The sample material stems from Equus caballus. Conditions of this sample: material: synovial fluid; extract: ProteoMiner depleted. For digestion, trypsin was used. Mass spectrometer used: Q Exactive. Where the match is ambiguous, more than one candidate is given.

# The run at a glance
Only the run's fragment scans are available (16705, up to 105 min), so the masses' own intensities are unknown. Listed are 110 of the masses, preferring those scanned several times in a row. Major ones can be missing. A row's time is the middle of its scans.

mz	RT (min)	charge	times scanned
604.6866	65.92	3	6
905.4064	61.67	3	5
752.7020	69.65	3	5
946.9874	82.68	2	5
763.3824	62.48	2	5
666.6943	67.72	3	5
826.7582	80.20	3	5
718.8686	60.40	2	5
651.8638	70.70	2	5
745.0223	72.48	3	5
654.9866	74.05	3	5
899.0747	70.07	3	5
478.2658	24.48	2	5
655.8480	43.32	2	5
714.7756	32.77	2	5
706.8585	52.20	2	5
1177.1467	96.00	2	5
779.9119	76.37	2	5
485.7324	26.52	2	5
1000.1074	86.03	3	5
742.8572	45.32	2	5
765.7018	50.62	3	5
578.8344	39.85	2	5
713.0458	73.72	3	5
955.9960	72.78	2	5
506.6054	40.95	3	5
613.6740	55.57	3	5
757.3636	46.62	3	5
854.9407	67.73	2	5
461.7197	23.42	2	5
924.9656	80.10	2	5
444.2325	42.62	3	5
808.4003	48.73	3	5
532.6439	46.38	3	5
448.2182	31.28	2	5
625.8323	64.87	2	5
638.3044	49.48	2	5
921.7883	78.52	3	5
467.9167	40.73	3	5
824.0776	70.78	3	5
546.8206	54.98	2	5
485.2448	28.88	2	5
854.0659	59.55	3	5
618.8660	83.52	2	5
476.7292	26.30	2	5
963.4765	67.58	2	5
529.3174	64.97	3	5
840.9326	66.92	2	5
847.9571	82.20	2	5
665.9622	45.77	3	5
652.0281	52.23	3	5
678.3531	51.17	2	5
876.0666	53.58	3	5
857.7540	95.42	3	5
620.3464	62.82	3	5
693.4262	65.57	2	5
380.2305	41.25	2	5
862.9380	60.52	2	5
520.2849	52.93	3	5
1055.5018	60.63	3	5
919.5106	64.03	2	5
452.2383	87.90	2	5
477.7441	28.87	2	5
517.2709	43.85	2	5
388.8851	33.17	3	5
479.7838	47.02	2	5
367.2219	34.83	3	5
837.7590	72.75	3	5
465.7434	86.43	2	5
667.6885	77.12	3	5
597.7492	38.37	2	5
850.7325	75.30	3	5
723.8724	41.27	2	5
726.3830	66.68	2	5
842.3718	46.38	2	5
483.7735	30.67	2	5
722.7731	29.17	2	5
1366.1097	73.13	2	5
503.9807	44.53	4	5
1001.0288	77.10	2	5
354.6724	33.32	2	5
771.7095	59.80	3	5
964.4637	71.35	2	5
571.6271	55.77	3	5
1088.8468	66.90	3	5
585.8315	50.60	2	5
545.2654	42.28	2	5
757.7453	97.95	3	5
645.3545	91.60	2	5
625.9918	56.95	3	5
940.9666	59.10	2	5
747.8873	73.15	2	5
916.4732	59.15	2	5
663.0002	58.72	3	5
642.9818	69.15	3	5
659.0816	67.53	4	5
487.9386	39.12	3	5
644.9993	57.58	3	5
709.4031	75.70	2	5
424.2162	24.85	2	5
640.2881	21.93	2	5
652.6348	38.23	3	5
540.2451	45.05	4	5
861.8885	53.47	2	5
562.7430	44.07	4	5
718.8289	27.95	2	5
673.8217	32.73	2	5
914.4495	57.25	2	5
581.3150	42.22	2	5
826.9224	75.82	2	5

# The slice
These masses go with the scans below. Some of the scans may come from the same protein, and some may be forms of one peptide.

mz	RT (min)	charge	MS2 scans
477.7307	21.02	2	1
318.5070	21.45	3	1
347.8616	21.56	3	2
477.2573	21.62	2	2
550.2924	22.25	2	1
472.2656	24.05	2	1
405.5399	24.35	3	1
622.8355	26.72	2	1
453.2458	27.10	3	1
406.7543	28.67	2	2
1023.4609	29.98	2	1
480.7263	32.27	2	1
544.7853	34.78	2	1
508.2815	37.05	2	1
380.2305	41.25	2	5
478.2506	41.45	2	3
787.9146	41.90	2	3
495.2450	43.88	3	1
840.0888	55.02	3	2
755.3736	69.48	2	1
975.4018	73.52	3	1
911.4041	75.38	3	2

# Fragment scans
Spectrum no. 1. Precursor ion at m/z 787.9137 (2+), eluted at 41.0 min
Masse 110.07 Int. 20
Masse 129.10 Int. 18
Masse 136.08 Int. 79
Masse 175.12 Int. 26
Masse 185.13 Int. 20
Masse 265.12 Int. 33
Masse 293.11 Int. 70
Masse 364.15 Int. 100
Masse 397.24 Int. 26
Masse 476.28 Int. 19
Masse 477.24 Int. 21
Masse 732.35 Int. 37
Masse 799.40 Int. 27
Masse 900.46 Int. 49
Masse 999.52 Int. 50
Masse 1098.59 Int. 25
Peaks accounted for: 175.12 = y1, 476.28 = y4, 799.40 = y6, 900.46 = y7, 999.52 = y8, 1098.59 = y9, 293.11 = b2, 364.15 = b3, 477.24 = b4, 265.12 = a2, 185.13 = AL internal, 110.07 = imm(H), 136.08 = imm(Y)
Match: YEALVVTH[+57.0215]ESTIR
Posterior probability: 60%
Other contenders: YEALVVTHE[+57.0215]STIR - 10%; something else - 30%
The doubt is over which residue is modified.
Source protein: Fibrinogen gamma chain (FGG, F6W2Y1), if the peptide is right

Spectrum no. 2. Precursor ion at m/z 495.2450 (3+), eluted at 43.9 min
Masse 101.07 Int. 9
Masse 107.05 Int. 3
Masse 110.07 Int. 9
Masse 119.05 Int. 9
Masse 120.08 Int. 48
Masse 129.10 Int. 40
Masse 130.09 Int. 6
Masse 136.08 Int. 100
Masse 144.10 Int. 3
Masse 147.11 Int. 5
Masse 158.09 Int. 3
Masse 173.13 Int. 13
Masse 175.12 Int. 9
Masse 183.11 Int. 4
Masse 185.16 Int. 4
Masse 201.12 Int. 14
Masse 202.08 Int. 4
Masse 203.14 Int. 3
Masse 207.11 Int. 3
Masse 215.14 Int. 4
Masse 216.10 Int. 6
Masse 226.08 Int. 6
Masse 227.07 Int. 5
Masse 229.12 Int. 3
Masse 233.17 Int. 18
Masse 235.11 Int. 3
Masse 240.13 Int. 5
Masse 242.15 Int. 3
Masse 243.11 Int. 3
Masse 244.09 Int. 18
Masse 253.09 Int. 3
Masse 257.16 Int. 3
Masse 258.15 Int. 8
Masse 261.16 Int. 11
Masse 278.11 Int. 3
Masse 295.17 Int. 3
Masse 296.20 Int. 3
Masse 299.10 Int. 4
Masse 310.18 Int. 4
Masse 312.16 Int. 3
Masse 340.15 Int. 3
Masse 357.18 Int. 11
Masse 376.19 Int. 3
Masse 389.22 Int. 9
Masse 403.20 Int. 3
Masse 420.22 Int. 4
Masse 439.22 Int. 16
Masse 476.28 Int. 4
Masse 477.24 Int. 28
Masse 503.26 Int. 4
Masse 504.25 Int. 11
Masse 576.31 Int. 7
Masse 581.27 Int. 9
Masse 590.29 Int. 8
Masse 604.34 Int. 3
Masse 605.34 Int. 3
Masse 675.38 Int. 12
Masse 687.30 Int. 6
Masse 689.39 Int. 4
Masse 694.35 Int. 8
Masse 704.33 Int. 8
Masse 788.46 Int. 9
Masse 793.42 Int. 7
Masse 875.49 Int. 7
Peaks accounted for: 147.11 = y1, 503.26 = y4, 590.29 = y5, 704.33 = y6, 261.16 = b2, 389.22 = b3, 504.25 = b4, 129.10 = y1-H2O, 130.09 = y1-NH3, 257.16 = y2-H2O, 258.15 = y2-NH3, 687.30 = y6-NH3, 233.17 = a2, 202.08 = NS internal, 216.10 = QD-CO internal, 229.12 = DI internal, 242.15 = LQ internal, 243.11 = NQ internal, 244.09 = QD internal, 278.11 = YN internal, 357.18 = LQD internal, 101.07 = imm(Q), 120.08 = imm(F), 136.08 = imm(Y)
Match: FLQDIYNSNNQK
Posterior probability: 99%
Source protein: Fibrinogen gamma chain (FGG, F6W2Y1)
Probable second peptide in the scan: ISLAQSLTR [z=2] - 175.12 = y1, 201.12 = b2, 476.28 = y4, 604.34 = y5, 675.38 = y6, 788.46 = y7, 875.49 = y8

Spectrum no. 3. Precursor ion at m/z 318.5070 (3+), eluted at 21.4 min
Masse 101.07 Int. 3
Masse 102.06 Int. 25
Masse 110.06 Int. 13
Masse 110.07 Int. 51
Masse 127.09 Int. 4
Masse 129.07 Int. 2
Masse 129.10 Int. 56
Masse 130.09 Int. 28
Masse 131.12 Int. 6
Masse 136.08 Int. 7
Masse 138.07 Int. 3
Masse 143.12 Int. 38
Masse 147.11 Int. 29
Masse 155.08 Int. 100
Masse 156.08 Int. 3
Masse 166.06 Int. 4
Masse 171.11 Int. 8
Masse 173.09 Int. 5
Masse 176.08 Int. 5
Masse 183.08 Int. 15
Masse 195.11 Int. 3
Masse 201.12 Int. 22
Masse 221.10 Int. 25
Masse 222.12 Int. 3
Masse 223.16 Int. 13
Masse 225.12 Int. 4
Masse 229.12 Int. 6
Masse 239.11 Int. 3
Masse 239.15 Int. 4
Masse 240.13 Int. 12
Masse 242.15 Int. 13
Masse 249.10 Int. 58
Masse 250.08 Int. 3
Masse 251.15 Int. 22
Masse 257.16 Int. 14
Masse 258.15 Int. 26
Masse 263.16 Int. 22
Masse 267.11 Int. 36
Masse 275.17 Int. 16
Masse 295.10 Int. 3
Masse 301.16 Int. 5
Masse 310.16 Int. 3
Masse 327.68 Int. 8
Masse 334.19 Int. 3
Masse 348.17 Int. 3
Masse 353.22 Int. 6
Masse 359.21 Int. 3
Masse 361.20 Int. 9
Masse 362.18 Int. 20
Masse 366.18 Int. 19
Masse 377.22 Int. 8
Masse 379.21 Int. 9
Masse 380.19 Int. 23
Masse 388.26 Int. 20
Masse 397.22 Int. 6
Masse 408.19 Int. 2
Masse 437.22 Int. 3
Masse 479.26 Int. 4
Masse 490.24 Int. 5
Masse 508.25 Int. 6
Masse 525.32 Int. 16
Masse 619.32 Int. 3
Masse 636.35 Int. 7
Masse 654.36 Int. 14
Peaks accounted for: 147.11 = y1, 275.17 = y2, 388.26 = y3, 525.32 = y4, 263.16 = y4²⁺, 654.36 = y5, 327.68 = y5²⁺, 377.22 = y6²⁺, 129.10 = y1-H2O, 130.09 = y1-NH3, 257.16 = y2-H2O, 258.15 = y2-NH3, 636.35 = y5-H2O, 183.08 = b2-H2O, 102.06 = a1, 173.09 = a2, 348.17 = VEH-H2O internal, 362.18 = EHL-H2O internal, 366.18 = VEH internal, 379.21 = HLQ internal, 380.19 = EHL internal, 437.22 = AVEH internal, 479.26 = VEHL internal, 508.25 = EHLQ internal, 101.07 = imm(Q), 110.07 = imm(H)
Match: EAVEHLQK
Posterior probability: 99%
Source protein: Apolipoprotein A-IV (APOA4, A0A5F5PEE6)

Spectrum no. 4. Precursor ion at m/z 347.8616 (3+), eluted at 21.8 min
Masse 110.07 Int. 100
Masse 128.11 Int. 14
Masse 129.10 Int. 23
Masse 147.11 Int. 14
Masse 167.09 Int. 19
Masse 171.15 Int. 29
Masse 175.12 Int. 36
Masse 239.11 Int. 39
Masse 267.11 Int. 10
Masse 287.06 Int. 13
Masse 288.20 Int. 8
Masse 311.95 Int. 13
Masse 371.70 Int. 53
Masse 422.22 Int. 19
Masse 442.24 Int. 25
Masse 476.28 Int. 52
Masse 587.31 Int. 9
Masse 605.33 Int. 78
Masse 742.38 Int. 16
Peaks accounted for: 175.12 = y1, 288.20 = y2, 476.28 = y4, 605.33 = y5, 742.38 = y6, 371.70 = y6²⁺, 422.22 = y7²⁺, 587.31 = y5-H2O, 171.15 = a2, 239.11 = TH internal, 267.11 = HE internal, 110.07 = imm(H)
Match: VVTHESTIR
Posterior probability: 99%
Source protein: Fibrinogen gamma chain (FGG, F6W2Y1)

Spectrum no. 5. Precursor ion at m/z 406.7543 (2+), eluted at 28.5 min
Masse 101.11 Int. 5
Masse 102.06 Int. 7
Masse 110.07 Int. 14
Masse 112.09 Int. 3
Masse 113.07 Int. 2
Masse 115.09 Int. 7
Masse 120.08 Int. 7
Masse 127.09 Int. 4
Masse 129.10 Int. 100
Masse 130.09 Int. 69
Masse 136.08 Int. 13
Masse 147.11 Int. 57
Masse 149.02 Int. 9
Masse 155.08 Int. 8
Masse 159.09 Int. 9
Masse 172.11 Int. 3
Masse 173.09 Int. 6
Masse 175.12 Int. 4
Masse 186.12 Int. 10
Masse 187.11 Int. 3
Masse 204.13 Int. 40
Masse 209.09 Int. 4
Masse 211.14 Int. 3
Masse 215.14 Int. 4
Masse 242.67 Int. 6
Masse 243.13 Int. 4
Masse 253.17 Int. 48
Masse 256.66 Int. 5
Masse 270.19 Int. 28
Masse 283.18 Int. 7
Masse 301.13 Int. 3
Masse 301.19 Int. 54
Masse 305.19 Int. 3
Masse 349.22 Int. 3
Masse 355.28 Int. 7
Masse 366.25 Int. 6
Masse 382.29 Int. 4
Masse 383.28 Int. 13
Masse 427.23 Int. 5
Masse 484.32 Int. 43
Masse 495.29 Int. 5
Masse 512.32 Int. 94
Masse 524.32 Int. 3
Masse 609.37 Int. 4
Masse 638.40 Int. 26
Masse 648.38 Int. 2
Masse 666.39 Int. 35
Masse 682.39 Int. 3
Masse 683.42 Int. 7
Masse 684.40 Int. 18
Peaks accounted for: 147.11 = y1, 204.13 = y2, 301.19 = y3, 270.19 = b2, 383.28 = b3, 512.32 = b4, 256.66 = b4²⁺, 609.37 = b5, 305.19 = b5²⁺, 666.39 = b6, 129.10 = y1-H2O, 130.09 = y1-NH3, 186.12 = y2-H2O, 187.11 = y2-NH3, 283.18 = y3-H2O, 682.39 = y6-NH3, 253.17 = b2-NH3, 366.25 = b3-NH3, 495.29 = b4-NH3, 648.38 = b6-H2O, 355.28 = a3, 484.32 = a4, 638.40 = a6, 127.09 = PG-CO internal, 155.08 = PG internal, 215.14 = LE-CO internal, 243.13 = LE internal, 101.11 = imm(K), 102.06 = imm(E), 112.09 = imm(R-NH3)
Match: LRLEPGK
Posterior probability: 99%
Source protein: C4a anaphylatoxin (LOC100059239, A0A9L0R7H5)

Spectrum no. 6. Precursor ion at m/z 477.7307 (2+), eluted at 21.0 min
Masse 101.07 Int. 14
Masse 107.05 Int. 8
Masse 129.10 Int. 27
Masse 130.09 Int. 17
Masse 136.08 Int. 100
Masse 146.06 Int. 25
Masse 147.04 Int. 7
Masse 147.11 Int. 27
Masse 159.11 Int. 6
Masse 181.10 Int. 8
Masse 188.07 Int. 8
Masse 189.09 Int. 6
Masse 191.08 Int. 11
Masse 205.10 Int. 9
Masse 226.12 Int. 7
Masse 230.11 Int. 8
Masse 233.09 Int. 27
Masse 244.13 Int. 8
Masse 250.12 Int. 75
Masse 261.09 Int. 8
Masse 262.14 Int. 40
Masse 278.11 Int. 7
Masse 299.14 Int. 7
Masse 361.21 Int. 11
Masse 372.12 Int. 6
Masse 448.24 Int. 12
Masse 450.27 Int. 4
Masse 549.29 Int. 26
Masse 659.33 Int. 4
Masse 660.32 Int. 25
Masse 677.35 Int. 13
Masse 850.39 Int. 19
Peaks accounted for: 147.11 = y1, 262.14 = y2, 361.21 = y3, 448.24 = y4, 549.29 = y5, 677.35 = y6, 278.11 = b2, 129.10 = y1-H2O, 130.09 = y1-NH3, 244.13 = y2-H2O, 659.33 = y6-H2O, 660.32 = y6-NH3, 261.09 = b2-NH3, 250.12 = a2, 189.09 = TS internal, 230.11 = QT internal, 101.07 = imm(Q), 136.08 = imm(Y)
Match: NYQTSVDK
Posterior probability: 99%
Source protein: Fibrinogen gamma chain (FGG, F6W2Y1)

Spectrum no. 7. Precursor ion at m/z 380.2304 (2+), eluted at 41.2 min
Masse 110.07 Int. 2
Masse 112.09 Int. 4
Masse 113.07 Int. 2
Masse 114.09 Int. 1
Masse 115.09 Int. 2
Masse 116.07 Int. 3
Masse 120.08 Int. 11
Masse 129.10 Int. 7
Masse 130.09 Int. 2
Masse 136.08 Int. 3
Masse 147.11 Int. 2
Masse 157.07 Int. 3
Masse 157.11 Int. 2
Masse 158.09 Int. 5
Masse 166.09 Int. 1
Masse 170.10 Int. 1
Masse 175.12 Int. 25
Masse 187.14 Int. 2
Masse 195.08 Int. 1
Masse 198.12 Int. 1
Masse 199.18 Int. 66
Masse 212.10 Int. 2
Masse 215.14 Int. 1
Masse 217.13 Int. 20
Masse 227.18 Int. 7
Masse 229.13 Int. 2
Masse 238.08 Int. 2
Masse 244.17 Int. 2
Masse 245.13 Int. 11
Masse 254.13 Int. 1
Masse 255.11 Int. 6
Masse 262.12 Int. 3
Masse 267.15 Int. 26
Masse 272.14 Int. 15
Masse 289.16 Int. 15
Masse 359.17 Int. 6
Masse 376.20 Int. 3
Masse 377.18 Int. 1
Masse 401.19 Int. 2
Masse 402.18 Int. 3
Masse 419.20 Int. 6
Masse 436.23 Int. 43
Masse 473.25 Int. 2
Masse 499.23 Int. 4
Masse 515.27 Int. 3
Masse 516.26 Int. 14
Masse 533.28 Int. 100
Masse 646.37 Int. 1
Peaks accounted for: 175.12 = y1, 289.16 = y3, 436.23 = y4, 533.28 = y5, 267.15 = y5²⁺, 646.37 = y6, 227.18 = b2, 157.11 = y1-H2O, 158.09 = y1-NH3, 272.14 = y3-NH3, 419.20 = y4-NH3, 516.26 = y5-NH3, 199.18 = a2, 217.13 = PF-CO internal, 245.13 = PF internal, 262.12 = FGG internal, 359.17 = PFGG internal, 112.09 = imm(R-NH3), 120.08 = imm(F)
Match: LLPFGGR
Posterior probability: 99%
Source protein: Eukaryotic translation initiation factor 6 (EIF6, A0A9L0RCY0)

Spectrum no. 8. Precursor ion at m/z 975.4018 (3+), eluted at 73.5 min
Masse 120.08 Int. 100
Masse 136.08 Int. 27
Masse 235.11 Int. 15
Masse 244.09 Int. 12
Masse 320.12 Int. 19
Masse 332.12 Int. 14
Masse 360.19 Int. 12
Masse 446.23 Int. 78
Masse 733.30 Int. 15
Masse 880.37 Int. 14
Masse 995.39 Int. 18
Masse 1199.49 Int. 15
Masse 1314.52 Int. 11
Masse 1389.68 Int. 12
Peaks accounted for: 446.23 = y4, 733.30 = y7, 880.37 = y8, 995.39 = y9, 1199.49 = y11, 1314.52 = y12, 360.19 = b3-H2O, 235.11 = YA internal, 244.09 = GGE internal, 320.12 = FDG internal, 120.08 = imm(F), 136.08 = imm(Y)
Match: LTYAYFM[+15.9949]GGEAGDAFDGFDFGDDPSDK
Posterior probability: 60%
Other contenders: something else - 40%
Source protein: Fibrinogen gamma chain (FGG, F6W2Y1), if the peptide is right

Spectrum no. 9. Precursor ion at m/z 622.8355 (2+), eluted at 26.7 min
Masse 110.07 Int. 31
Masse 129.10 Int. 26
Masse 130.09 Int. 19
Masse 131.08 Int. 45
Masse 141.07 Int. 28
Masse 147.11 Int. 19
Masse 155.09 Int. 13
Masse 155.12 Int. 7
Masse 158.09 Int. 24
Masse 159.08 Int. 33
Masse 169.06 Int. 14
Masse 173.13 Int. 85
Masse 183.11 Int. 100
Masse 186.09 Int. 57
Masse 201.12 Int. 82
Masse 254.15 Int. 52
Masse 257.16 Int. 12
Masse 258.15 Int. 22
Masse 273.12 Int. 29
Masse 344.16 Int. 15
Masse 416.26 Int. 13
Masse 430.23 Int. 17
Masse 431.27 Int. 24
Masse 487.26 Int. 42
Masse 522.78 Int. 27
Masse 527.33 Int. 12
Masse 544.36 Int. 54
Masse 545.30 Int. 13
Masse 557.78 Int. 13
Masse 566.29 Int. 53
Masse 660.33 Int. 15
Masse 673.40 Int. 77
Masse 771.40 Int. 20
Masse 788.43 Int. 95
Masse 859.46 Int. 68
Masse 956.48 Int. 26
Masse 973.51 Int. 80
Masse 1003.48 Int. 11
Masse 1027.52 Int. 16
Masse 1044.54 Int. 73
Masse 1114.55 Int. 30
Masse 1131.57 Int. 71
Peaks accounted for: 147.11 = y1, 431.27 = y3, 544.36 = y4, 673.40 = y5, 788.43 = y6, 859.46 = y7, 430.23 = y7²⁺, 973.51 = y8, 487.26 = y8²⁺, 1044.54 = y9, 522.78 = y9²⁺, 1131.57 = y10, 566.29 = y10²⁺, 201.12 = b2, 129.10 = y1-H2O, 130.09 = y1-NH3, 257.16 = y2-H2O, 258.15 = y2-NH3, 527.33 = y4-NH3, 771.40 = y6-NH3, 956.48 = y8-NH3, 1027.52 = y9-NH3, 1114.55 = y10-NH3, 557.78 = y10-NH3²⁺, 183.11 = b2-H2O, 254.15 = b3-H2O, 173.13 = a2, 131.08 = SA-CO internal, 141.07 = SA-H2O internal, 158.09 = AN-CO internal, 159.08 = SA internal, 186.09 = AN internal, 273.12 = SAN internal, 344.16 = SANA internal
Match: ISANADELRQK
Posterior probability: 99%
Source protein: Apolipoprotein A-IV (APOA4, A0A5F5PEE6)

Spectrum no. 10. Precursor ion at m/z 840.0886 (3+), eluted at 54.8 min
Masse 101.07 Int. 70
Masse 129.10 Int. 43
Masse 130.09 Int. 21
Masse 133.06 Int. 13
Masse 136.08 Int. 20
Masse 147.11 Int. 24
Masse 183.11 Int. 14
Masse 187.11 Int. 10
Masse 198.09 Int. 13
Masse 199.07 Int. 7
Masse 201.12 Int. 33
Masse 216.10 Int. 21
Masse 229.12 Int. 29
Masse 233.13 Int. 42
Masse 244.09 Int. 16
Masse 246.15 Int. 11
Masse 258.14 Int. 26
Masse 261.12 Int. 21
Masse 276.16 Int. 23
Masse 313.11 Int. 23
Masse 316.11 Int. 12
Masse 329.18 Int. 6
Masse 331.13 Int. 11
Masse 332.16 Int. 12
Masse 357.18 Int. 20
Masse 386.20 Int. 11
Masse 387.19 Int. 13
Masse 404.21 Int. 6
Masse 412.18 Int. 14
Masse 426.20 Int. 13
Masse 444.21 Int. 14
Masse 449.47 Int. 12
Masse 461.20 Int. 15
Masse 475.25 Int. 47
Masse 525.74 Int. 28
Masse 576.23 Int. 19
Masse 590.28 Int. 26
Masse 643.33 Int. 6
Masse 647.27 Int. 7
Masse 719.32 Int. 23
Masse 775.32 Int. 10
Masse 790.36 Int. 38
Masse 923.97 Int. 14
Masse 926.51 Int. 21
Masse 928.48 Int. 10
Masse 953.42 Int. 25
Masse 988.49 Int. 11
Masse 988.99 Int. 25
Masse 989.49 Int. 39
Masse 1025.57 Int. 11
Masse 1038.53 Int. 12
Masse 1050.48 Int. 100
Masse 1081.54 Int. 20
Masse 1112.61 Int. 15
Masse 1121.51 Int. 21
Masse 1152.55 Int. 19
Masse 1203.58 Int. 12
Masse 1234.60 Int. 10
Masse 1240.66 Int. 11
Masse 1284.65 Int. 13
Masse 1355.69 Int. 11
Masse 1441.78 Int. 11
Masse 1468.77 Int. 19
Peaks accounted for: 147.11 = y1, 276.16 = y2, 404.21 = y3, 475.25 = y4, 590.28 = y5, 719.32 = y6, 790.36 = y7, 953.42 = y8, 1050.48 = y9, 525.74 = y9²⁺, 1121.51 = y10, 1234.60 = y11, 923.97 = y16²⁺, 988.49 = y17²⁺, 1081.54 = y19²⁺, 229.12 = b2, 357.18 = b3, 444.21 = b4, 1284.65 = b11, 1468.77 = b13, 129.10 = y1-H2O, 130.09 = y1-NH3, 258.14 = y2-H2O, 386.20 = y3-H2O, 387.19 = y3-NH3, 426.20 = b4-H2O, 201.12 = a2, 329.18 = a3, 187.11 = SV internal, 198.09 = QS-H2O internal, 216.10 = QS internal, 233.13 = PY-CO internal, 244.09 = DQ internal, 261.12 = PY internal, 313.11 = DQS-H2O internal, 316.11 = AED internal, 331.13 = DQS internal, 332.16 = APY internal, 461.20 = PYAE internal, 576.23 = PYAED internal, 647.27 = PYAEDA internal, 101.07 = imm(Q), 136.08 = imm(Y), 988.99 = y17²⁺+i, 989.49 = y17²⁺+2i
Match: IDQSVEQLRSQLAPYAEDAQEK
Posterior probability: 99%
Source protein: Apolipoprotein A-IV (APOA4, A0A5F5PEE6)

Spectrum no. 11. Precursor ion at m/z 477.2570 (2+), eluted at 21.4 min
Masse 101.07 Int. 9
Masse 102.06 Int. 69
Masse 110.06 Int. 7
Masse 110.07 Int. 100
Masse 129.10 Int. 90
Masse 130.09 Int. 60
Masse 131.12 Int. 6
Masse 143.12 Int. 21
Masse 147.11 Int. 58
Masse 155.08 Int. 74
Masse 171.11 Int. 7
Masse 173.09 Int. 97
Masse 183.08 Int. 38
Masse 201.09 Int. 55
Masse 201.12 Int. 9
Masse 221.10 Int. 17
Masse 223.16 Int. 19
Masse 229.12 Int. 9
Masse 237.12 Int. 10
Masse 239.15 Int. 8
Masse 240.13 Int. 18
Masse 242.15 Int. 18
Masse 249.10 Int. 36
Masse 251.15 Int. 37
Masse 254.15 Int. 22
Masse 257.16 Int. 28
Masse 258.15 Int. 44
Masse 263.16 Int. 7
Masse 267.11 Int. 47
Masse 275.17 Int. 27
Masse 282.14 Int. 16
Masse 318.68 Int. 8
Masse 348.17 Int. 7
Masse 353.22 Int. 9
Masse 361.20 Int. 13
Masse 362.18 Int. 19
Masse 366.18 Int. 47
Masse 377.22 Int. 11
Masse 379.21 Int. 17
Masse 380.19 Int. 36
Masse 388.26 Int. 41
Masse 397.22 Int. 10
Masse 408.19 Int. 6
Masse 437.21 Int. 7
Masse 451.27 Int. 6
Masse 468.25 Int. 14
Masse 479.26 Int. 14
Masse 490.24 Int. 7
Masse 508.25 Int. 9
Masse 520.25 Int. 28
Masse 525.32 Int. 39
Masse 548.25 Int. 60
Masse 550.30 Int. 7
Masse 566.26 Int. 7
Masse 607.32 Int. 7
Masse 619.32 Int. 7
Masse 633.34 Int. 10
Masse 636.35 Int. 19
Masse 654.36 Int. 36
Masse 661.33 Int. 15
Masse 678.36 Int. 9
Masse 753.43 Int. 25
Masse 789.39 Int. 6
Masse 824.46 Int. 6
Same neutral mass as scan 3, at another charge and at about the same time. Shared peaks include scan 3's y1, y2, y3, y4, y4²⁺, y5 and y6²⁺.
Peaks accounted for: 147.11 = y1, 275.17 = y2, 388.26 = y3, 525.32 = y4, 263.16 = y4²⁺, 654.36 = y5, 753.43 = y6, 377.22 = y6²⁺, 824.46 = y7, 201.09 = b2, 566.26 = b5, 129.10 = y1-H2O, 130.09 = y1-NH3, 257.16 = y2-H2O, 258.15 = y2-NH3, 636.35 = y5-H2O, 318.68 = y5-H2O²⁺, 183.08 = b2-H2O, 282.14 = b3-H2O, 548.25 = b5-H2O, 661.33 = b6-H2O, 789.39 = b7-H2O, 102.06 = a1, 173.09 = a2, 468.25 = p-H2O²⁺, 143.12 = AV-CO internal, 171.11 = AV internal, 201.12 = VE-CO internal, 223.16 = HL-CO internal, 229.12 = VE internal, 242.15 = LQ internal, 249.10 = EH-H2O internal, 251.15 = HL internal, 267.11 = EH internal, 348.17 = VEH-H2O internal, 362.18 = EHL-H2O internal, 366.18 = VEH internal, 379.21 = HLQ internal, 380.19 = EHL internal, 437.21 = AVEH internal, 479.26 = VEHL internal, 508.25 = EHLQ internal, 101.07 = imm(Q), 110.07 = imm(H)
Match: EAVEHLQK
Posterior probability: 99%
Source protein: Apolipoprotein A-IV (APOA4, A0A5F5PEE6)

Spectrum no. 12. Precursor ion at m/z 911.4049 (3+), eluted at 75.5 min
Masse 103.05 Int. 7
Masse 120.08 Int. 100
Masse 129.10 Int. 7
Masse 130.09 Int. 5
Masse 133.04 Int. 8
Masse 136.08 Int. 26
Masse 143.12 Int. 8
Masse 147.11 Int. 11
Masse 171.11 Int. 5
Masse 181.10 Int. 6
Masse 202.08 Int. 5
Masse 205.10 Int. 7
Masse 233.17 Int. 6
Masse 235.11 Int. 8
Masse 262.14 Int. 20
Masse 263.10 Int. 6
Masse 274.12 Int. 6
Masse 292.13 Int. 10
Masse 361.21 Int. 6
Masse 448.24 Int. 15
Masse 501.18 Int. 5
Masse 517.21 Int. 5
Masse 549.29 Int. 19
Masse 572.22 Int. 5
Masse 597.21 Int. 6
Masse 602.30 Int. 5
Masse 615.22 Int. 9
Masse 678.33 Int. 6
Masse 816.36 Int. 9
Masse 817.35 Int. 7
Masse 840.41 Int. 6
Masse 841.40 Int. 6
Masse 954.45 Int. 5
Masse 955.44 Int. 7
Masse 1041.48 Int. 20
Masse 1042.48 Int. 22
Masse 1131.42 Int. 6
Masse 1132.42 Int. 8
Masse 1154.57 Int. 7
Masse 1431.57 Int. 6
Peaks accounted for: 147.11 = y1, 262.14 = y2, 361.21 = y3, 448.24 = y4, 549.29 = y5, 840.41 = y7, 954.45 = y8, 1041.48 = y9, 1154.57 = y10, 205.10 = b2, 292.13 = b3, 615.22 = b5, 1131.42 = b10, 129.10 = y1-H2O, 130.09 = y1-NH3, 274.12 = b3-H2O, 597.21 = b5-H2O, 143.12 = GI-CO internal, 171.11 = GI internal, 202.08 = SN internal, 235.11 = DF-CO internal, 263.10 = DF internal, 517.21 = PTTC[+57.0215]G internal, 120.08 = imm(F), 133.04 = imm(C(cam)), 136.08 = imm(Y)
Match: FGSYC[+57.0215]PTTC[+57.0215]GIADFLSNYQTSVDK as its M+1 isotope
Posterior probability: 75%
Other contenders: FGSYC[+57.0215]PTTC[+57.0215]GIADFLSNYQ[+0.9840]TSVDK - 5%; something else - 20%
The 1 Da shift has two readings: isotope or deamidation.
Source protein: Fibrinogen gamma chain (FGG, F6W2Y1), if the peptide is right

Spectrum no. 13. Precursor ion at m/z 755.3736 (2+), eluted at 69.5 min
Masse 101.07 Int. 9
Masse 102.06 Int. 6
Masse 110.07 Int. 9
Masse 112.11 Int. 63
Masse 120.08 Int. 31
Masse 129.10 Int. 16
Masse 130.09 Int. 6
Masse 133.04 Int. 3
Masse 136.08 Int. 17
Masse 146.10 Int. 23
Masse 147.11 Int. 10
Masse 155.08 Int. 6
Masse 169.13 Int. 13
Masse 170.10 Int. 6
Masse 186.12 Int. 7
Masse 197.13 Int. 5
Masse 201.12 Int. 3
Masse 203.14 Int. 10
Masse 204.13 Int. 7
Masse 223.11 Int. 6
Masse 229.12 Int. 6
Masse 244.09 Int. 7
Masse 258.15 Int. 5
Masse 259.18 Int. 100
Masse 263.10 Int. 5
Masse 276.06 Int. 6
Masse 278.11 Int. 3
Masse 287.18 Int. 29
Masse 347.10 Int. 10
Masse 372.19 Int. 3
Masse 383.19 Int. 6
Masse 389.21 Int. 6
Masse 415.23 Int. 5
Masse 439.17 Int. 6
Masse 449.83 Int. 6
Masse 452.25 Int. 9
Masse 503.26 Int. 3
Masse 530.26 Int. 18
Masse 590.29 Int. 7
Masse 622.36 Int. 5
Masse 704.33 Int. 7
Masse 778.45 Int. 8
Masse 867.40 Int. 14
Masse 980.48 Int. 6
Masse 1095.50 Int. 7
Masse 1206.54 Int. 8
Relative to scan 2, this peptide measures about 26.02 Da heavier. Shared peaks include that scan's y1, y4, y5 and y6. Moved by the same mass: that scan's b2 to 287.18, b3 to 415.23, b4 to 530.26.
Peaks accounted for: 147.11 = y1, 389.21 = y3, 503.26 = y4, 590.29 = y5, 704.33 = y6, 867.40 = y7, 980.48 = y8, 1095.50 = y9, 287.18 = b2, 415.23 = b3, 530.26 = b4, 129.10 = y1-H2O, 130.09 = y1-NH3, 258.15 = y2-NH3, 372.19 = y3-NH3, 1206.54 = y10-NH3, 146.10 = a1, 259.18 = a2, 201.12 = DI-CO internal, 229.12 = DI internal, 244.09 = QD internal, 278.11 = YN internal, 101.07 = imm(Q), 120.08 = imm(F), 136.08 = imm(Y)
Match: [+26.0157]-FLQDIYNSNNQK
Posterior probability: 85%
Other contenders: something else - 15%
Source protein: Fibrinogen gamma chain (FGG, F6W2Y1)

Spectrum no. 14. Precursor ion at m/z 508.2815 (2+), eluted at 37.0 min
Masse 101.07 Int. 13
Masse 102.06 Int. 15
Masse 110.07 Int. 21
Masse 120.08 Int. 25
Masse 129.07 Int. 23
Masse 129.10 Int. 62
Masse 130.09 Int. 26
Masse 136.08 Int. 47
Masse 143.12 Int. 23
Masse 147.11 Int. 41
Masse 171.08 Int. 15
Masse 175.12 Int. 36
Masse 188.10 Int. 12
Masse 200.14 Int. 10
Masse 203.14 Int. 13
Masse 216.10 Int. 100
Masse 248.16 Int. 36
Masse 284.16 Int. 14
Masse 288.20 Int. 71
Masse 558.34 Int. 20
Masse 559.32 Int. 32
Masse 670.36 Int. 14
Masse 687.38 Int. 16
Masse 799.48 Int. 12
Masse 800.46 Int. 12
Peaks accounted for: 175.12 = y1, 288.20 = y2, 559.32 = y5, 687.38 = y6, 800.46 = y7, 216.10 = b2, 670.36 = y6-NH3, 188.10 = a2, 101.07 = imm(Q)
Match: TNIQGVN[+0.9840]LR
Posterior probability: 98%
Source protein: C4a anaphylatoxin (LOC100059239, A0A9L0R7H5)

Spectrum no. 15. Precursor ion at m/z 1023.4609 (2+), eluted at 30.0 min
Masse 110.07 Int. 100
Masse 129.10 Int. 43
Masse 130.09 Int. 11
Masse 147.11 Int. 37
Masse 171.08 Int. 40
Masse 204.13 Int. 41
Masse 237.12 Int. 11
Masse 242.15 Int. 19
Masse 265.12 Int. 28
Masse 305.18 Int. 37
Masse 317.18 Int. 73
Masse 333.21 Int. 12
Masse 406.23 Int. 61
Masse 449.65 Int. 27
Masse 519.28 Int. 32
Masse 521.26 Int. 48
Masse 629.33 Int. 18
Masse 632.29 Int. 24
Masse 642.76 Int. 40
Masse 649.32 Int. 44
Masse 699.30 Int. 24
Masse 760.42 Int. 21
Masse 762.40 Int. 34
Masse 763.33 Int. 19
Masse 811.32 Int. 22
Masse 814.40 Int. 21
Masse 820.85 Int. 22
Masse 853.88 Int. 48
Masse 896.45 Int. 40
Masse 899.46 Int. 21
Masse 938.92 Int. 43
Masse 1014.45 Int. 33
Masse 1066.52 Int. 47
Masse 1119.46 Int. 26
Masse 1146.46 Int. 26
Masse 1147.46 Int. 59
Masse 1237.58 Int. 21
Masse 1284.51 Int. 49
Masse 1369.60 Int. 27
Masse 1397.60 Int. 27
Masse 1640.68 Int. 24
Peaks accounted for: 147.11 = y1, 204.13 = y2, 305.18 = y3, 406.23 = y4, 521.26 = y5, 649.32 = y6, 762.40 = y7, 899.46 = y8, 814.40 = y14²⁺, 1147.46 = b9, 1284.51 = b10, 642.76 = b10²⁺, 1397.60 = b11, 699.30 = b11²⁺, 763.33 = b12²⁺, 1640.68 = b13, 820.85 = b13²⁺, 129.10 = y1-H2O, 130.09 = y1-NH3, 632.29 = y6-NH3, 1119.46 = a9, 1369.60 = a11, 1014.45 = p-H2O²⁺, 242.15 = IQ internal, 110.07 = imm(H)
Match: C[+57.0215]Q[+0.9840]EPC[+57.0215]RDTVHIQDTTGK
Posterior probability: 98%
Source protein: Fibrinogen gamma chain (FGG, F6W2Y1)

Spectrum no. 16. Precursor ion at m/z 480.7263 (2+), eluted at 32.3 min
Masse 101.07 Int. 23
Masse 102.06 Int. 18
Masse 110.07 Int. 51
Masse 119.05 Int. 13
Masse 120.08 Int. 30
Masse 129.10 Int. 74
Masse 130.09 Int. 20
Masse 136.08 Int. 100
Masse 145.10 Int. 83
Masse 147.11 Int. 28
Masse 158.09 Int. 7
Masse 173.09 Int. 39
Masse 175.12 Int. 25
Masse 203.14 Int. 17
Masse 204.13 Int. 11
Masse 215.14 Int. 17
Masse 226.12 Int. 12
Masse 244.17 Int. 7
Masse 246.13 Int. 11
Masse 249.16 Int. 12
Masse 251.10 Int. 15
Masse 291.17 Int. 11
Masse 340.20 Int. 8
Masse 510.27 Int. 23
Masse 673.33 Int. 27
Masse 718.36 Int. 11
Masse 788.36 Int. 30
Peaks accounted for: 175.12 = y1, 510.27 = y4, 673.33 = y5, 788.36 = y6, 173.09 = b2, 158.09 = y1-NH3, 145.10 = a2, 251.10 = YS internal, 120.08 = imm(F), 136.08 = imm(Y)
Match: TADYSTFR
Posterior probability: 99%
Source protein: Fibrinogen gamma chain (FGG, F6W2Y1)

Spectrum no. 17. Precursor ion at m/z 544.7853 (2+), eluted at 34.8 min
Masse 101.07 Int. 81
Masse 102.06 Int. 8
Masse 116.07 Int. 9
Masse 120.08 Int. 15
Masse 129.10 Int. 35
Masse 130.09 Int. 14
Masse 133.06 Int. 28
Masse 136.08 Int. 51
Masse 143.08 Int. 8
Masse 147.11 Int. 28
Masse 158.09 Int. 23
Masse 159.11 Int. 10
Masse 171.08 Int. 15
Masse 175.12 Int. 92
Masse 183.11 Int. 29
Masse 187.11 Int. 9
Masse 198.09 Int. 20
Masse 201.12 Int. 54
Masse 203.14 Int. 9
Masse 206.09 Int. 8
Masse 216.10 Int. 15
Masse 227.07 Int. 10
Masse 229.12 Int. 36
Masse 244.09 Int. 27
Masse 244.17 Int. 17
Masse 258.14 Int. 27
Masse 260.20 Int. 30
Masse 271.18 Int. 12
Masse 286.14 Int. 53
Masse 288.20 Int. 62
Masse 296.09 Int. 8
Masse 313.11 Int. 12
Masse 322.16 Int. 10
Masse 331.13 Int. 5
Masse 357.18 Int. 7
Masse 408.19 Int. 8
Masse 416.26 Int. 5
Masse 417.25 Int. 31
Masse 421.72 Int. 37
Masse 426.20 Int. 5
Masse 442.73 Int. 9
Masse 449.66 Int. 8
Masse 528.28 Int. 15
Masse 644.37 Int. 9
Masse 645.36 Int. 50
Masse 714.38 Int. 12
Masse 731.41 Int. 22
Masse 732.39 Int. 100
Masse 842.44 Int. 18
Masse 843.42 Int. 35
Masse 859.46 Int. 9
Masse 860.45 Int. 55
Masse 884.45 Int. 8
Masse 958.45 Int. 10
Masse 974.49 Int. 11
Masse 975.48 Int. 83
Peaks accounted for: 175.12 = y1, 288.20 = y2, 417.25 = y3, 645.36 = y5, 732.39 = y6, 860.45 = y7, 975.48 = y8, 229.12 = b2, 357.18 = b3, 158.09 = y1-NH3, 271.18 = y2-NH3, 528.28 = y4-H2O, 714.38 = y6-H2O, 842.44 = y7-H2O, 843.42 = y7-NH3, 421.72 = y7-H2O²⁺, 958.45 = y8-NH3, 426.20 = b4-H2O, 201.12 = a2, 159.11 = SV-CO internal, 187.11 = SV internal, 198.09 = QS-H2O internal, 216.10 = QS internal, 244.09 = DQ internal, 313.11 = DQS-H2O internal, 331.13 = DQS internal, 101.07 = imm(Q), 102.06 = imm(E)
Match: IDQSVEQ[+0.9840]LR
Posterior probability: 99%
Source protein: Apolipoprotein A-IV (APOA4, A0A5F5PEE6)

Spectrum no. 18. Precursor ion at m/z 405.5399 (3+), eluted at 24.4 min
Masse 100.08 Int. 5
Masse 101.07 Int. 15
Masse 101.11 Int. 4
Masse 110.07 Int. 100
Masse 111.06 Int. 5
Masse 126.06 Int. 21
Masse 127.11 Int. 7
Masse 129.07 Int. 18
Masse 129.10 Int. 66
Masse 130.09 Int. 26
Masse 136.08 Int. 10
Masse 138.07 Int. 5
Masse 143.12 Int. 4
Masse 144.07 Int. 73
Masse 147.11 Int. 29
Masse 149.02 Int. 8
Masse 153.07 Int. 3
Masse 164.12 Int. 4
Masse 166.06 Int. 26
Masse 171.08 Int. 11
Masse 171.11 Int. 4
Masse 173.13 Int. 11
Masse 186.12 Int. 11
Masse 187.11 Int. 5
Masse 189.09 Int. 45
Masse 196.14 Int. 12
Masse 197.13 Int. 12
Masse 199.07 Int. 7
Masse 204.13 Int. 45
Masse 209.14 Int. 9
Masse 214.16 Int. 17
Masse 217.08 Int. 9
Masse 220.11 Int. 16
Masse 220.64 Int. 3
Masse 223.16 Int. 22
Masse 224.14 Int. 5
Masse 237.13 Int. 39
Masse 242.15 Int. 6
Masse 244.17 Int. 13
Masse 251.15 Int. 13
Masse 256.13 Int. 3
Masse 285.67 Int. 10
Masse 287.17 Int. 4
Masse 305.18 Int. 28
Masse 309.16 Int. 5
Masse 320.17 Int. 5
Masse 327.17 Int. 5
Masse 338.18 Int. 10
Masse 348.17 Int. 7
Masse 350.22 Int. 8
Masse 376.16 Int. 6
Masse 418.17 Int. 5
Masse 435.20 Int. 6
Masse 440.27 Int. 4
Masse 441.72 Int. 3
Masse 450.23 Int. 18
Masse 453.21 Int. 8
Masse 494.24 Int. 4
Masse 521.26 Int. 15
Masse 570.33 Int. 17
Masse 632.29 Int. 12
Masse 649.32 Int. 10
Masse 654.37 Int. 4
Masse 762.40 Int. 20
Against scan 15, the neutral mass is about 831.31 Da lighter. Shared peaks include scan 15's y1, y2, y3, y5, y6 and y7. Moved by the same mass: that scan's b10 to 453.21 (b4 here).
Peaks accounted for: 147.11 = y1, 204.13 = y2, 305.18 = y3, 521.26 = y5, 649.32 = y6, 762.40 = y7, 450.23 = y8²⁺, 217.08 = b2, 453.21 = b4, 129.10 = y1-H2O, 130.09 = y1-NH3, 186.12 = y2-H2O, 187.11 = y2-NH3, 287.17 = y3-H2O, 632.29 = y6-NH3, 441.72 = y8-NH3²⁺, 199.07 = b2-H2O, 435.20 = b4-H2O, 189.09 = a2, 209.14 = VH-CO internal, 214.16 = IQ-CO internal, 223.16 = HI-CO internal, 237.13 = VH internal, 242.15 = IQ internal, 251.15 = HI internal, 320.17 = TVH-H2O internal, 338.18 = TVH internal, 350.22 = VHI internal, 494.24 = HIQD internal, 101.07 = imm(Q), 101.11 = imm(K), 110.07 = imm(H)
Match: DTVHIQDTTGK
Posterior probability: 99%
Source protein: Fibrinogen gamma chain (FGG, F6W2Y1)

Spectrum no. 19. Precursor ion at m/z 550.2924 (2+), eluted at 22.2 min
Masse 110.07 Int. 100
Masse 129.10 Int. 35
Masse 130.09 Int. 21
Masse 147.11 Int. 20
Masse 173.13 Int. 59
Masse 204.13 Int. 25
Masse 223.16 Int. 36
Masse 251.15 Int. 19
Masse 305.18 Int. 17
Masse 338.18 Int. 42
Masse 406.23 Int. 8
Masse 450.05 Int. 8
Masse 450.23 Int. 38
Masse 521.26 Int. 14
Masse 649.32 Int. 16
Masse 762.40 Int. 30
Relative to scan 18, this peptide measures about 115.03 Da lighter. Shared peaks include that scan's y1, y2, y3, y5, y6, y7 and y8²⁺. Moved by the same mass: that scan's b4 to 338.18 (b3 here).
Peaks accounted for: 147.11 = y1, 204.13 = y2, 305.18 = y3, 406.23 = y4, 521.26 = y5, 649.32 = y6, 762.40 = y7, 450.23 = y8²⁺, 338.18 = b3, 129.10 = y1-H2O, 130.09 = y1-NH3, 173.13 = a2, 223.16 = HI-CO internal, 251.15 = HI internal, 110.07 = imm(H)
Match: TVHIQDTTGK
Posterior probability: 99%
Source protein: Fibrinogen gamma chain (FGG, F6W2Y1)

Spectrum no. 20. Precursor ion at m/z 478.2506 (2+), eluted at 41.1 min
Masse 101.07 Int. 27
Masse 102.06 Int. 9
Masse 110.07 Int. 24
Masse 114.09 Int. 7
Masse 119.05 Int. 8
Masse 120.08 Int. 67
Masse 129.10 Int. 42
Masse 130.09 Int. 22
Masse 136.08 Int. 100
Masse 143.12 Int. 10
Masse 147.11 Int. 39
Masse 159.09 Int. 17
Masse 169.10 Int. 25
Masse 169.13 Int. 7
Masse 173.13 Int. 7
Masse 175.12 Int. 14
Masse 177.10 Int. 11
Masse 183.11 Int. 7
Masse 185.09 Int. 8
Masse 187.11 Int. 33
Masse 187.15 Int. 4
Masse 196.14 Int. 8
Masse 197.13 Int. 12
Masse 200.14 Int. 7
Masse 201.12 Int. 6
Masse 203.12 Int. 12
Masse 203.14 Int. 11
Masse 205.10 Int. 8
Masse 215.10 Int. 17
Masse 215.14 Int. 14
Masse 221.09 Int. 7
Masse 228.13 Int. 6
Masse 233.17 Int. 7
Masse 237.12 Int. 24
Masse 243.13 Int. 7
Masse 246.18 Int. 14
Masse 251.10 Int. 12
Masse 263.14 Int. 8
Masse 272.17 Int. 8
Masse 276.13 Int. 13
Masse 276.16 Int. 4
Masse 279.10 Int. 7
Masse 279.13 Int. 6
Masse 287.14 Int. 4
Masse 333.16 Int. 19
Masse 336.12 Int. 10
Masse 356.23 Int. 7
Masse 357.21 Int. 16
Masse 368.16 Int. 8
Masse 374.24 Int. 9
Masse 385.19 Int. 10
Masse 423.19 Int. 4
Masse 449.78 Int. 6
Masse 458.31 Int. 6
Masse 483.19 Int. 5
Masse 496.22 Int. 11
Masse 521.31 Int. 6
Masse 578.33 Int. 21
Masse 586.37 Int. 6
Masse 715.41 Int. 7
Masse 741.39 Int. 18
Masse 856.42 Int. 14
Peaks accounted for: 147.11 = y1, 246.18 = y2, 374.24 = y3, 521.31 = y4, 578.33 = y5, 741.39 = y6, 856.42 = y7, 215.10 = b2, 129.10 = y1-H2O, 130.09 = y1-NH3, 356.23 = y3-H2O, 357.21 = y3-NH3, 187.11 = a2, 177.10 = GF-CO internal, 200.14 = QV-CO internal, 205.10 = GF internal, 221.09 = YG internal, 228.13 = QV internal, 251.10 = DY-CO internal, 276.13 = FQ internal, 279.10 = DY internal, 333.16 = GFQ internal, 336.12 = DYG internal, 368.16 = YGF internal, 483.19 = DYGF internal, 496.22 = YGFQ internal, 101.07 = imm(Q), 120.08 = imm(F), 136.08 = imm(Y)
Match: VDYGFQVK
Posterior probability: 99%
Source protein: C4a anaphylatoxin (LOC100059239, A0A9L0R7H5)

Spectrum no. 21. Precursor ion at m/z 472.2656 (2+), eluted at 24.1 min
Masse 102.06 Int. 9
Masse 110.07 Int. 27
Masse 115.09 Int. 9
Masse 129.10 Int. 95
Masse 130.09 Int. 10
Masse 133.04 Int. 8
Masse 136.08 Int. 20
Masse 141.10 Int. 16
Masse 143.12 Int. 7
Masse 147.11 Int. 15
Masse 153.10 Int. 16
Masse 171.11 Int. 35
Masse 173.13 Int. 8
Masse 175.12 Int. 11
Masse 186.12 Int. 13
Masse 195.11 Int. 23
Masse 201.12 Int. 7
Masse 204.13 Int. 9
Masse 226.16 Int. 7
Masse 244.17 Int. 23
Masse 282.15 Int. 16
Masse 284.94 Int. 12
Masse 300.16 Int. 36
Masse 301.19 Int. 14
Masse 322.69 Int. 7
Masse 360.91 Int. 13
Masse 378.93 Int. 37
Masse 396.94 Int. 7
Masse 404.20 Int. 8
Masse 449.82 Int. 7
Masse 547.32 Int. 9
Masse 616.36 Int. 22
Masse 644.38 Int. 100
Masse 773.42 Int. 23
Peaks accounted for: 175.12 = y1, 644.38 = y5, 322.69 = y5²⁺, 773.42 = y6, 171.11 = b1, 300.16 = b2, 282.15 = b2-H2O, 143.12 = a1, 102.06 = imm(E)
Match: [+42.0106]-KEEILNR
Posterior probability: 40%
Other contenders: something else - 60%
Source protein: Mitochondrial tRNA methylthiotransferase CDK5RAP1 (SNTA1, F6R033), if the peptide is right

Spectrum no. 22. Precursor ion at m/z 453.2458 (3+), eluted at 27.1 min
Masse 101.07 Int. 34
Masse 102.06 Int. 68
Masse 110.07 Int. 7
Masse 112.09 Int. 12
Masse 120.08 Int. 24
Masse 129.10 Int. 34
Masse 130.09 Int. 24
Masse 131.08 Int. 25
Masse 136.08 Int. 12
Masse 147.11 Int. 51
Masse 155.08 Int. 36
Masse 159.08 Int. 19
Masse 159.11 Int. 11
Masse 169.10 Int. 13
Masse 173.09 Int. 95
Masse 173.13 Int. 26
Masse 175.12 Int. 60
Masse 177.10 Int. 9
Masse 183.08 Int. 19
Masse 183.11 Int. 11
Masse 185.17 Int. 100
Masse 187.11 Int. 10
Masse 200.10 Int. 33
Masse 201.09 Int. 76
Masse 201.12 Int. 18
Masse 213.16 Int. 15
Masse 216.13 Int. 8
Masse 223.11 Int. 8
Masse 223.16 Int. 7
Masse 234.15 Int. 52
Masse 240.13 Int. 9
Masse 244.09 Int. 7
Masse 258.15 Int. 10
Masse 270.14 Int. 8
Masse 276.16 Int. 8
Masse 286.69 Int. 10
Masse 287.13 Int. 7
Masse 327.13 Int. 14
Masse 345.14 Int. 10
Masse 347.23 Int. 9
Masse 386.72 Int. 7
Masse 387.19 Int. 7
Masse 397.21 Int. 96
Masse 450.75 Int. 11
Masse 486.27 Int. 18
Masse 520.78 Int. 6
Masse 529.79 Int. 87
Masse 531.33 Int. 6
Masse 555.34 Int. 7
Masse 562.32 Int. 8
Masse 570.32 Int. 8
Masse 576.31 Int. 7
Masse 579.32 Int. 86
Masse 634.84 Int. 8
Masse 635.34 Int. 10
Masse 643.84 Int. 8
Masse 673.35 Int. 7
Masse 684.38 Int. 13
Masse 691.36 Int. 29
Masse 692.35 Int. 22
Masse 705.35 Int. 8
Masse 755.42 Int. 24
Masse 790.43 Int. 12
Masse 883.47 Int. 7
Peaks accounted for: 175.12 = y1, 286.69 = y4²⁺, 386.72 = y6²⁺, 450.75 = y7²⁺, 486.27 = y8²⁺, 529.79 = y9²⁺, 579.32 = y10²⁺, 643.84 = y11²⁺, 201.09 = b2, 387.19 = b4, 555.34 = y4-NH3, 684.38 = y5-NH3, 755.42 = y6-NH3, 883.47 = y7-NH3, 520.78 = y9-H2O²⁺, 570.32 = y10-H2O²⁺, 634.84 = y11-H2O²⁺, 183.08 = b2-H2O, 173.09 = a2, 240.13 = VSA-H2O internal, 258.15 = VSA internal, 287.13 = SAQ internal, 101.07 = imm(Q), 102.06 = imm(E), 112.09 = imm(R-NH3), 635.34 = y11-H2O²⁺+i
Match: AQ[+0.9840]VSAQAEQLRR
Posterior probability: 99%
Source protein: Apolipoprotein A-IV (APOA4, A0A5F5PEE6)

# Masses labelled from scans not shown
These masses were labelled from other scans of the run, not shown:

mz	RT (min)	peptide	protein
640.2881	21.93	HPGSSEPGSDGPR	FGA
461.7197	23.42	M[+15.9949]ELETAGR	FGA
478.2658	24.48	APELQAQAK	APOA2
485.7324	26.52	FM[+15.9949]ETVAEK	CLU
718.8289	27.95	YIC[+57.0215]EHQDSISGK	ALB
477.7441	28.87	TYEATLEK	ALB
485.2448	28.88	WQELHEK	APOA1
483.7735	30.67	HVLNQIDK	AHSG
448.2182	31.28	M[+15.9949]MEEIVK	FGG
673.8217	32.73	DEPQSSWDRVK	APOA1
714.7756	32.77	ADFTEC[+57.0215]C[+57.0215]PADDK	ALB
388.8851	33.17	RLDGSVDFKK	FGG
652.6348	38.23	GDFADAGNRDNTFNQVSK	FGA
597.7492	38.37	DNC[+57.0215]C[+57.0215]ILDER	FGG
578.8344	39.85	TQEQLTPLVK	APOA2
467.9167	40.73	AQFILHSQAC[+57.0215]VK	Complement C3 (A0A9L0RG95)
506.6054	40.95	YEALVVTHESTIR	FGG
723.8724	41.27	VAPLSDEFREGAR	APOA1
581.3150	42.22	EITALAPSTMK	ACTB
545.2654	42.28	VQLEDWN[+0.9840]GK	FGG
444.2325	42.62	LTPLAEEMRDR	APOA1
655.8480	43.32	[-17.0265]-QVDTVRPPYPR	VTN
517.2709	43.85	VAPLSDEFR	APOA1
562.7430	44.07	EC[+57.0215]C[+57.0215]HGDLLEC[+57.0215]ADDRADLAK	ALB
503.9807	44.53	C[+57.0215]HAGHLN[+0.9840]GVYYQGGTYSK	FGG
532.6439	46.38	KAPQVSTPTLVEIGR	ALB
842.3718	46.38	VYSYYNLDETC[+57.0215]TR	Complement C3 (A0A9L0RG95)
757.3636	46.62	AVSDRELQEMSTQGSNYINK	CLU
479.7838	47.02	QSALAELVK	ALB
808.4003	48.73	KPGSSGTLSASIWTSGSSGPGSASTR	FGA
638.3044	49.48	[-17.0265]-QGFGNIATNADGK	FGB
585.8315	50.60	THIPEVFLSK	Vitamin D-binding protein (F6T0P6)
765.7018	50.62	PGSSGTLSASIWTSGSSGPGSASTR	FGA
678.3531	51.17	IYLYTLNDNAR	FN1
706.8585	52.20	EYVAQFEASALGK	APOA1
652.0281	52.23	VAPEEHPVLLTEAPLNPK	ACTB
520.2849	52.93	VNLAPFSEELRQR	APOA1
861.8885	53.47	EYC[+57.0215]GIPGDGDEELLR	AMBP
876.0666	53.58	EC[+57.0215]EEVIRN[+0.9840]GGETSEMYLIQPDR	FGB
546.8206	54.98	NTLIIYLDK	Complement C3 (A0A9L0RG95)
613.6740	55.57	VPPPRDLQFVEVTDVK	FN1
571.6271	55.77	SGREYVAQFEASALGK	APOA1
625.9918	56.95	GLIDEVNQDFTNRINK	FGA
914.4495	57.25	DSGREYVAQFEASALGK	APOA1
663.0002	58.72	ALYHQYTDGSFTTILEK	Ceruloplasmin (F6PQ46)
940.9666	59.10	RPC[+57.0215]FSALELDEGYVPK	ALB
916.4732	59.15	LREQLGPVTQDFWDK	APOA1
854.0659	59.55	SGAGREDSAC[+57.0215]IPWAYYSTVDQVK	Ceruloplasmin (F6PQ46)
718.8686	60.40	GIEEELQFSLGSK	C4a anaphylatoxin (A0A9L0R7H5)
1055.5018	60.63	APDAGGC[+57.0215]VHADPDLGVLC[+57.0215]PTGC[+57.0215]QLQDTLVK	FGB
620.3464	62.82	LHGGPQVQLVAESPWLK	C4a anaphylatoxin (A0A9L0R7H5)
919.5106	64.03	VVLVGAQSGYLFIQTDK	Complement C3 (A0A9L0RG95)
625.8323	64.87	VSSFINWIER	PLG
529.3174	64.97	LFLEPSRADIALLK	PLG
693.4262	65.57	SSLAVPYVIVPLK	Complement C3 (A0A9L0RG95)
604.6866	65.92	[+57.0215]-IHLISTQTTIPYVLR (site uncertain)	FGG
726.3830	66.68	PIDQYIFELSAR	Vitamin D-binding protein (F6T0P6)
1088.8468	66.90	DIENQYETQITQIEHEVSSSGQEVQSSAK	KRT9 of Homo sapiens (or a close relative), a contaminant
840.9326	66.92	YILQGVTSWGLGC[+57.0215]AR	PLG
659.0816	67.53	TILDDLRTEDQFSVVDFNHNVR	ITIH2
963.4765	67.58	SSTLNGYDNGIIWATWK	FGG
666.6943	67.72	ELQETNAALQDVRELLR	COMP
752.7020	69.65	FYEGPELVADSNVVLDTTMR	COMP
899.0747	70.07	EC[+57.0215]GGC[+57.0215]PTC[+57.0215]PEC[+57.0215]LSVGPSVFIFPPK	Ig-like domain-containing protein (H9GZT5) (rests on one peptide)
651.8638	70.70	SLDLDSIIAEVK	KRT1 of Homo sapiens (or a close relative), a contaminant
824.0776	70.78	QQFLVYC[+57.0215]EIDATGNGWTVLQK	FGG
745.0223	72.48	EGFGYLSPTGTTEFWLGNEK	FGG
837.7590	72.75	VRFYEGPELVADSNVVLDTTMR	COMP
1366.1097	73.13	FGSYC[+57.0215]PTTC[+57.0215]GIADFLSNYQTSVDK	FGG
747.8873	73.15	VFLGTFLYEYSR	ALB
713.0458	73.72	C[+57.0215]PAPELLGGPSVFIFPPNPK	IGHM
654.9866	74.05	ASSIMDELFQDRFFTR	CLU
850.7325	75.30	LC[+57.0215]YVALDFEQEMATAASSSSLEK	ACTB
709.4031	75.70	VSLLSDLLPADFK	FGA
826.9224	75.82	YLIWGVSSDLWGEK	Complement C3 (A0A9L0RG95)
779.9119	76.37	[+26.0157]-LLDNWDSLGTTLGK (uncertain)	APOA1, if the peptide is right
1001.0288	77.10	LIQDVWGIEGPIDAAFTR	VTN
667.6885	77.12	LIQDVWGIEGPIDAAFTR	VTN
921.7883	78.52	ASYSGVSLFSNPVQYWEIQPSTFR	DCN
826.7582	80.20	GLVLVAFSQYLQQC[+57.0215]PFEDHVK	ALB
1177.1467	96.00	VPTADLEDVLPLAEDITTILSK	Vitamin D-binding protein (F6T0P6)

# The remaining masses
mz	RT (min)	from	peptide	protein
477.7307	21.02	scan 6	NYQTSVDK	FGG
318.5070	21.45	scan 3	EAVEHLQK	APOA4
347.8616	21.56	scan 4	VVTHESTIR	FGG
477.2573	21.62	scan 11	EAVEHLQK	APOA4
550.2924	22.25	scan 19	TVHIQDTTGK	FGG
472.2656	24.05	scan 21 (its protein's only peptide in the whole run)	[+42.0106]-KEEILNR (only a guess)	SNTA1, if the peptide is right (rests on one peptide)
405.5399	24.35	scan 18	DTVHIQDTTGK	FGG
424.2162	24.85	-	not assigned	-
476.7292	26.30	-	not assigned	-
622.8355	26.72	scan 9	ISANADELRQK	APOA4
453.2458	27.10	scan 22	AQ[+0.9840]VSAQAEQLRR	APOA4
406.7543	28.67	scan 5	LRLEPGK	C4a anaphylatoxin (A0A9L0R7H5)
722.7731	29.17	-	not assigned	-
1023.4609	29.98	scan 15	C[+57.0215]Q[+0.9840]EPC[+57.0215]RDTVHIQDTTGK	FGG
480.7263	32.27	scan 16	TADYSTFR	FGG
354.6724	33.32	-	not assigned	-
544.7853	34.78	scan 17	IDQSVEQ[+0.9840]LR	APOA4
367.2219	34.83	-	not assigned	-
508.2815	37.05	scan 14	TNIQGVN[+0.9840]LR	C4a anaphylatoxin (A0A9L0R7H5)
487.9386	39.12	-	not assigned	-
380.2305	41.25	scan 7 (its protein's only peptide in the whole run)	LLPFGGR	EIF6 (rests on one peptide)
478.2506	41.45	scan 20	VDYGFQVK	C4a anaphylatoxin (A0A9L0R7H5)
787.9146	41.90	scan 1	YEALVVTH[+57.0215]ESTIR (uncertain)	FGG, if the peptide is right
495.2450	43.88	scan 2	FLQDIYNSNNQK	FGG
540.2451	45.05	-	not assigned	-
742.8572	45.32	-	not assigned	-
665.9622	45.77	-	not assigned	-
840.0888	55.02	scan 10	IDQSVEQLRSQLAPYAEDAQEK	APOA4
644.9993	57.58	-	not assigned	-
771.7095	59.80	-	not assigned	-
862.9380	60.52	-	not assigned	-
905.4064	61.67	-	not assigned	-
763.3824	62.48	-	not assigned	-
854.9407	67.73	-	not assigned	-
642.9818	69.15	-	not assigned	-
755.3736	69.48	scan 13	[+26.0157]-FLQDIYNSNNQK	FGG
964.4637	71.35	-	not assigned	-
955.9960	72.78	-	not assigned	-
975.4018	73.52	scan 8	LTYAYFM[+15.9949]GGEAGDAFDGFDFGDDPSDK (uncertain)	FGG, if the peptide is right
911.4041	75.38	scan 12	FGSYC[+57.0215]PTTC[+57.0215]GIADFLSNYQTSVDK as its M+1 isotope (uncertain)	FGG, if the peptide is right
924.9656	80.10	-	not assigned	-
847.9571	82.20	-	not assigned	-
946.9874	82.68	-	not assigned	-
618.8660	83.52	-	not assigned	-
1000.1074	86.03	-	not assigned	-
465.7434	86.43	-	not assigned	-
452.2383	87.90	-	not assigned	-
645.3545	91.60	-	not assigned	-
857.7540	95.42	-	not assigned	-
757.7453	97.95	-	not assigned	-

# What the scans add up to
- Scans 2, 4, 6, 13, 15, 16, 18 and 19: 7 peptides of Fibrinogen gamma chain (FGG, F6W2Y1). These scans cover residues 57-64, 126-146, 161-177 and 292-299 of its 444 residues. Scans 1, 8 and 12 may belong here too.
- Scans 3, 9, 10, 11, 17 and 22: 5 peptides of Apolipoprotein A-IV (APOA4, A0A5F5PEE6). These scans cover residues 44-51, 144-155, 212-233 and 256-266 of its 381 residues.
- Scans 5, 14 and 20: 3 peptides of C4a anaphylatoxin (LOC100059239, A0A9L0R7H5). These scans cover residues 125-133, 1623-1630 and 1675-1681 of its 1744 residues.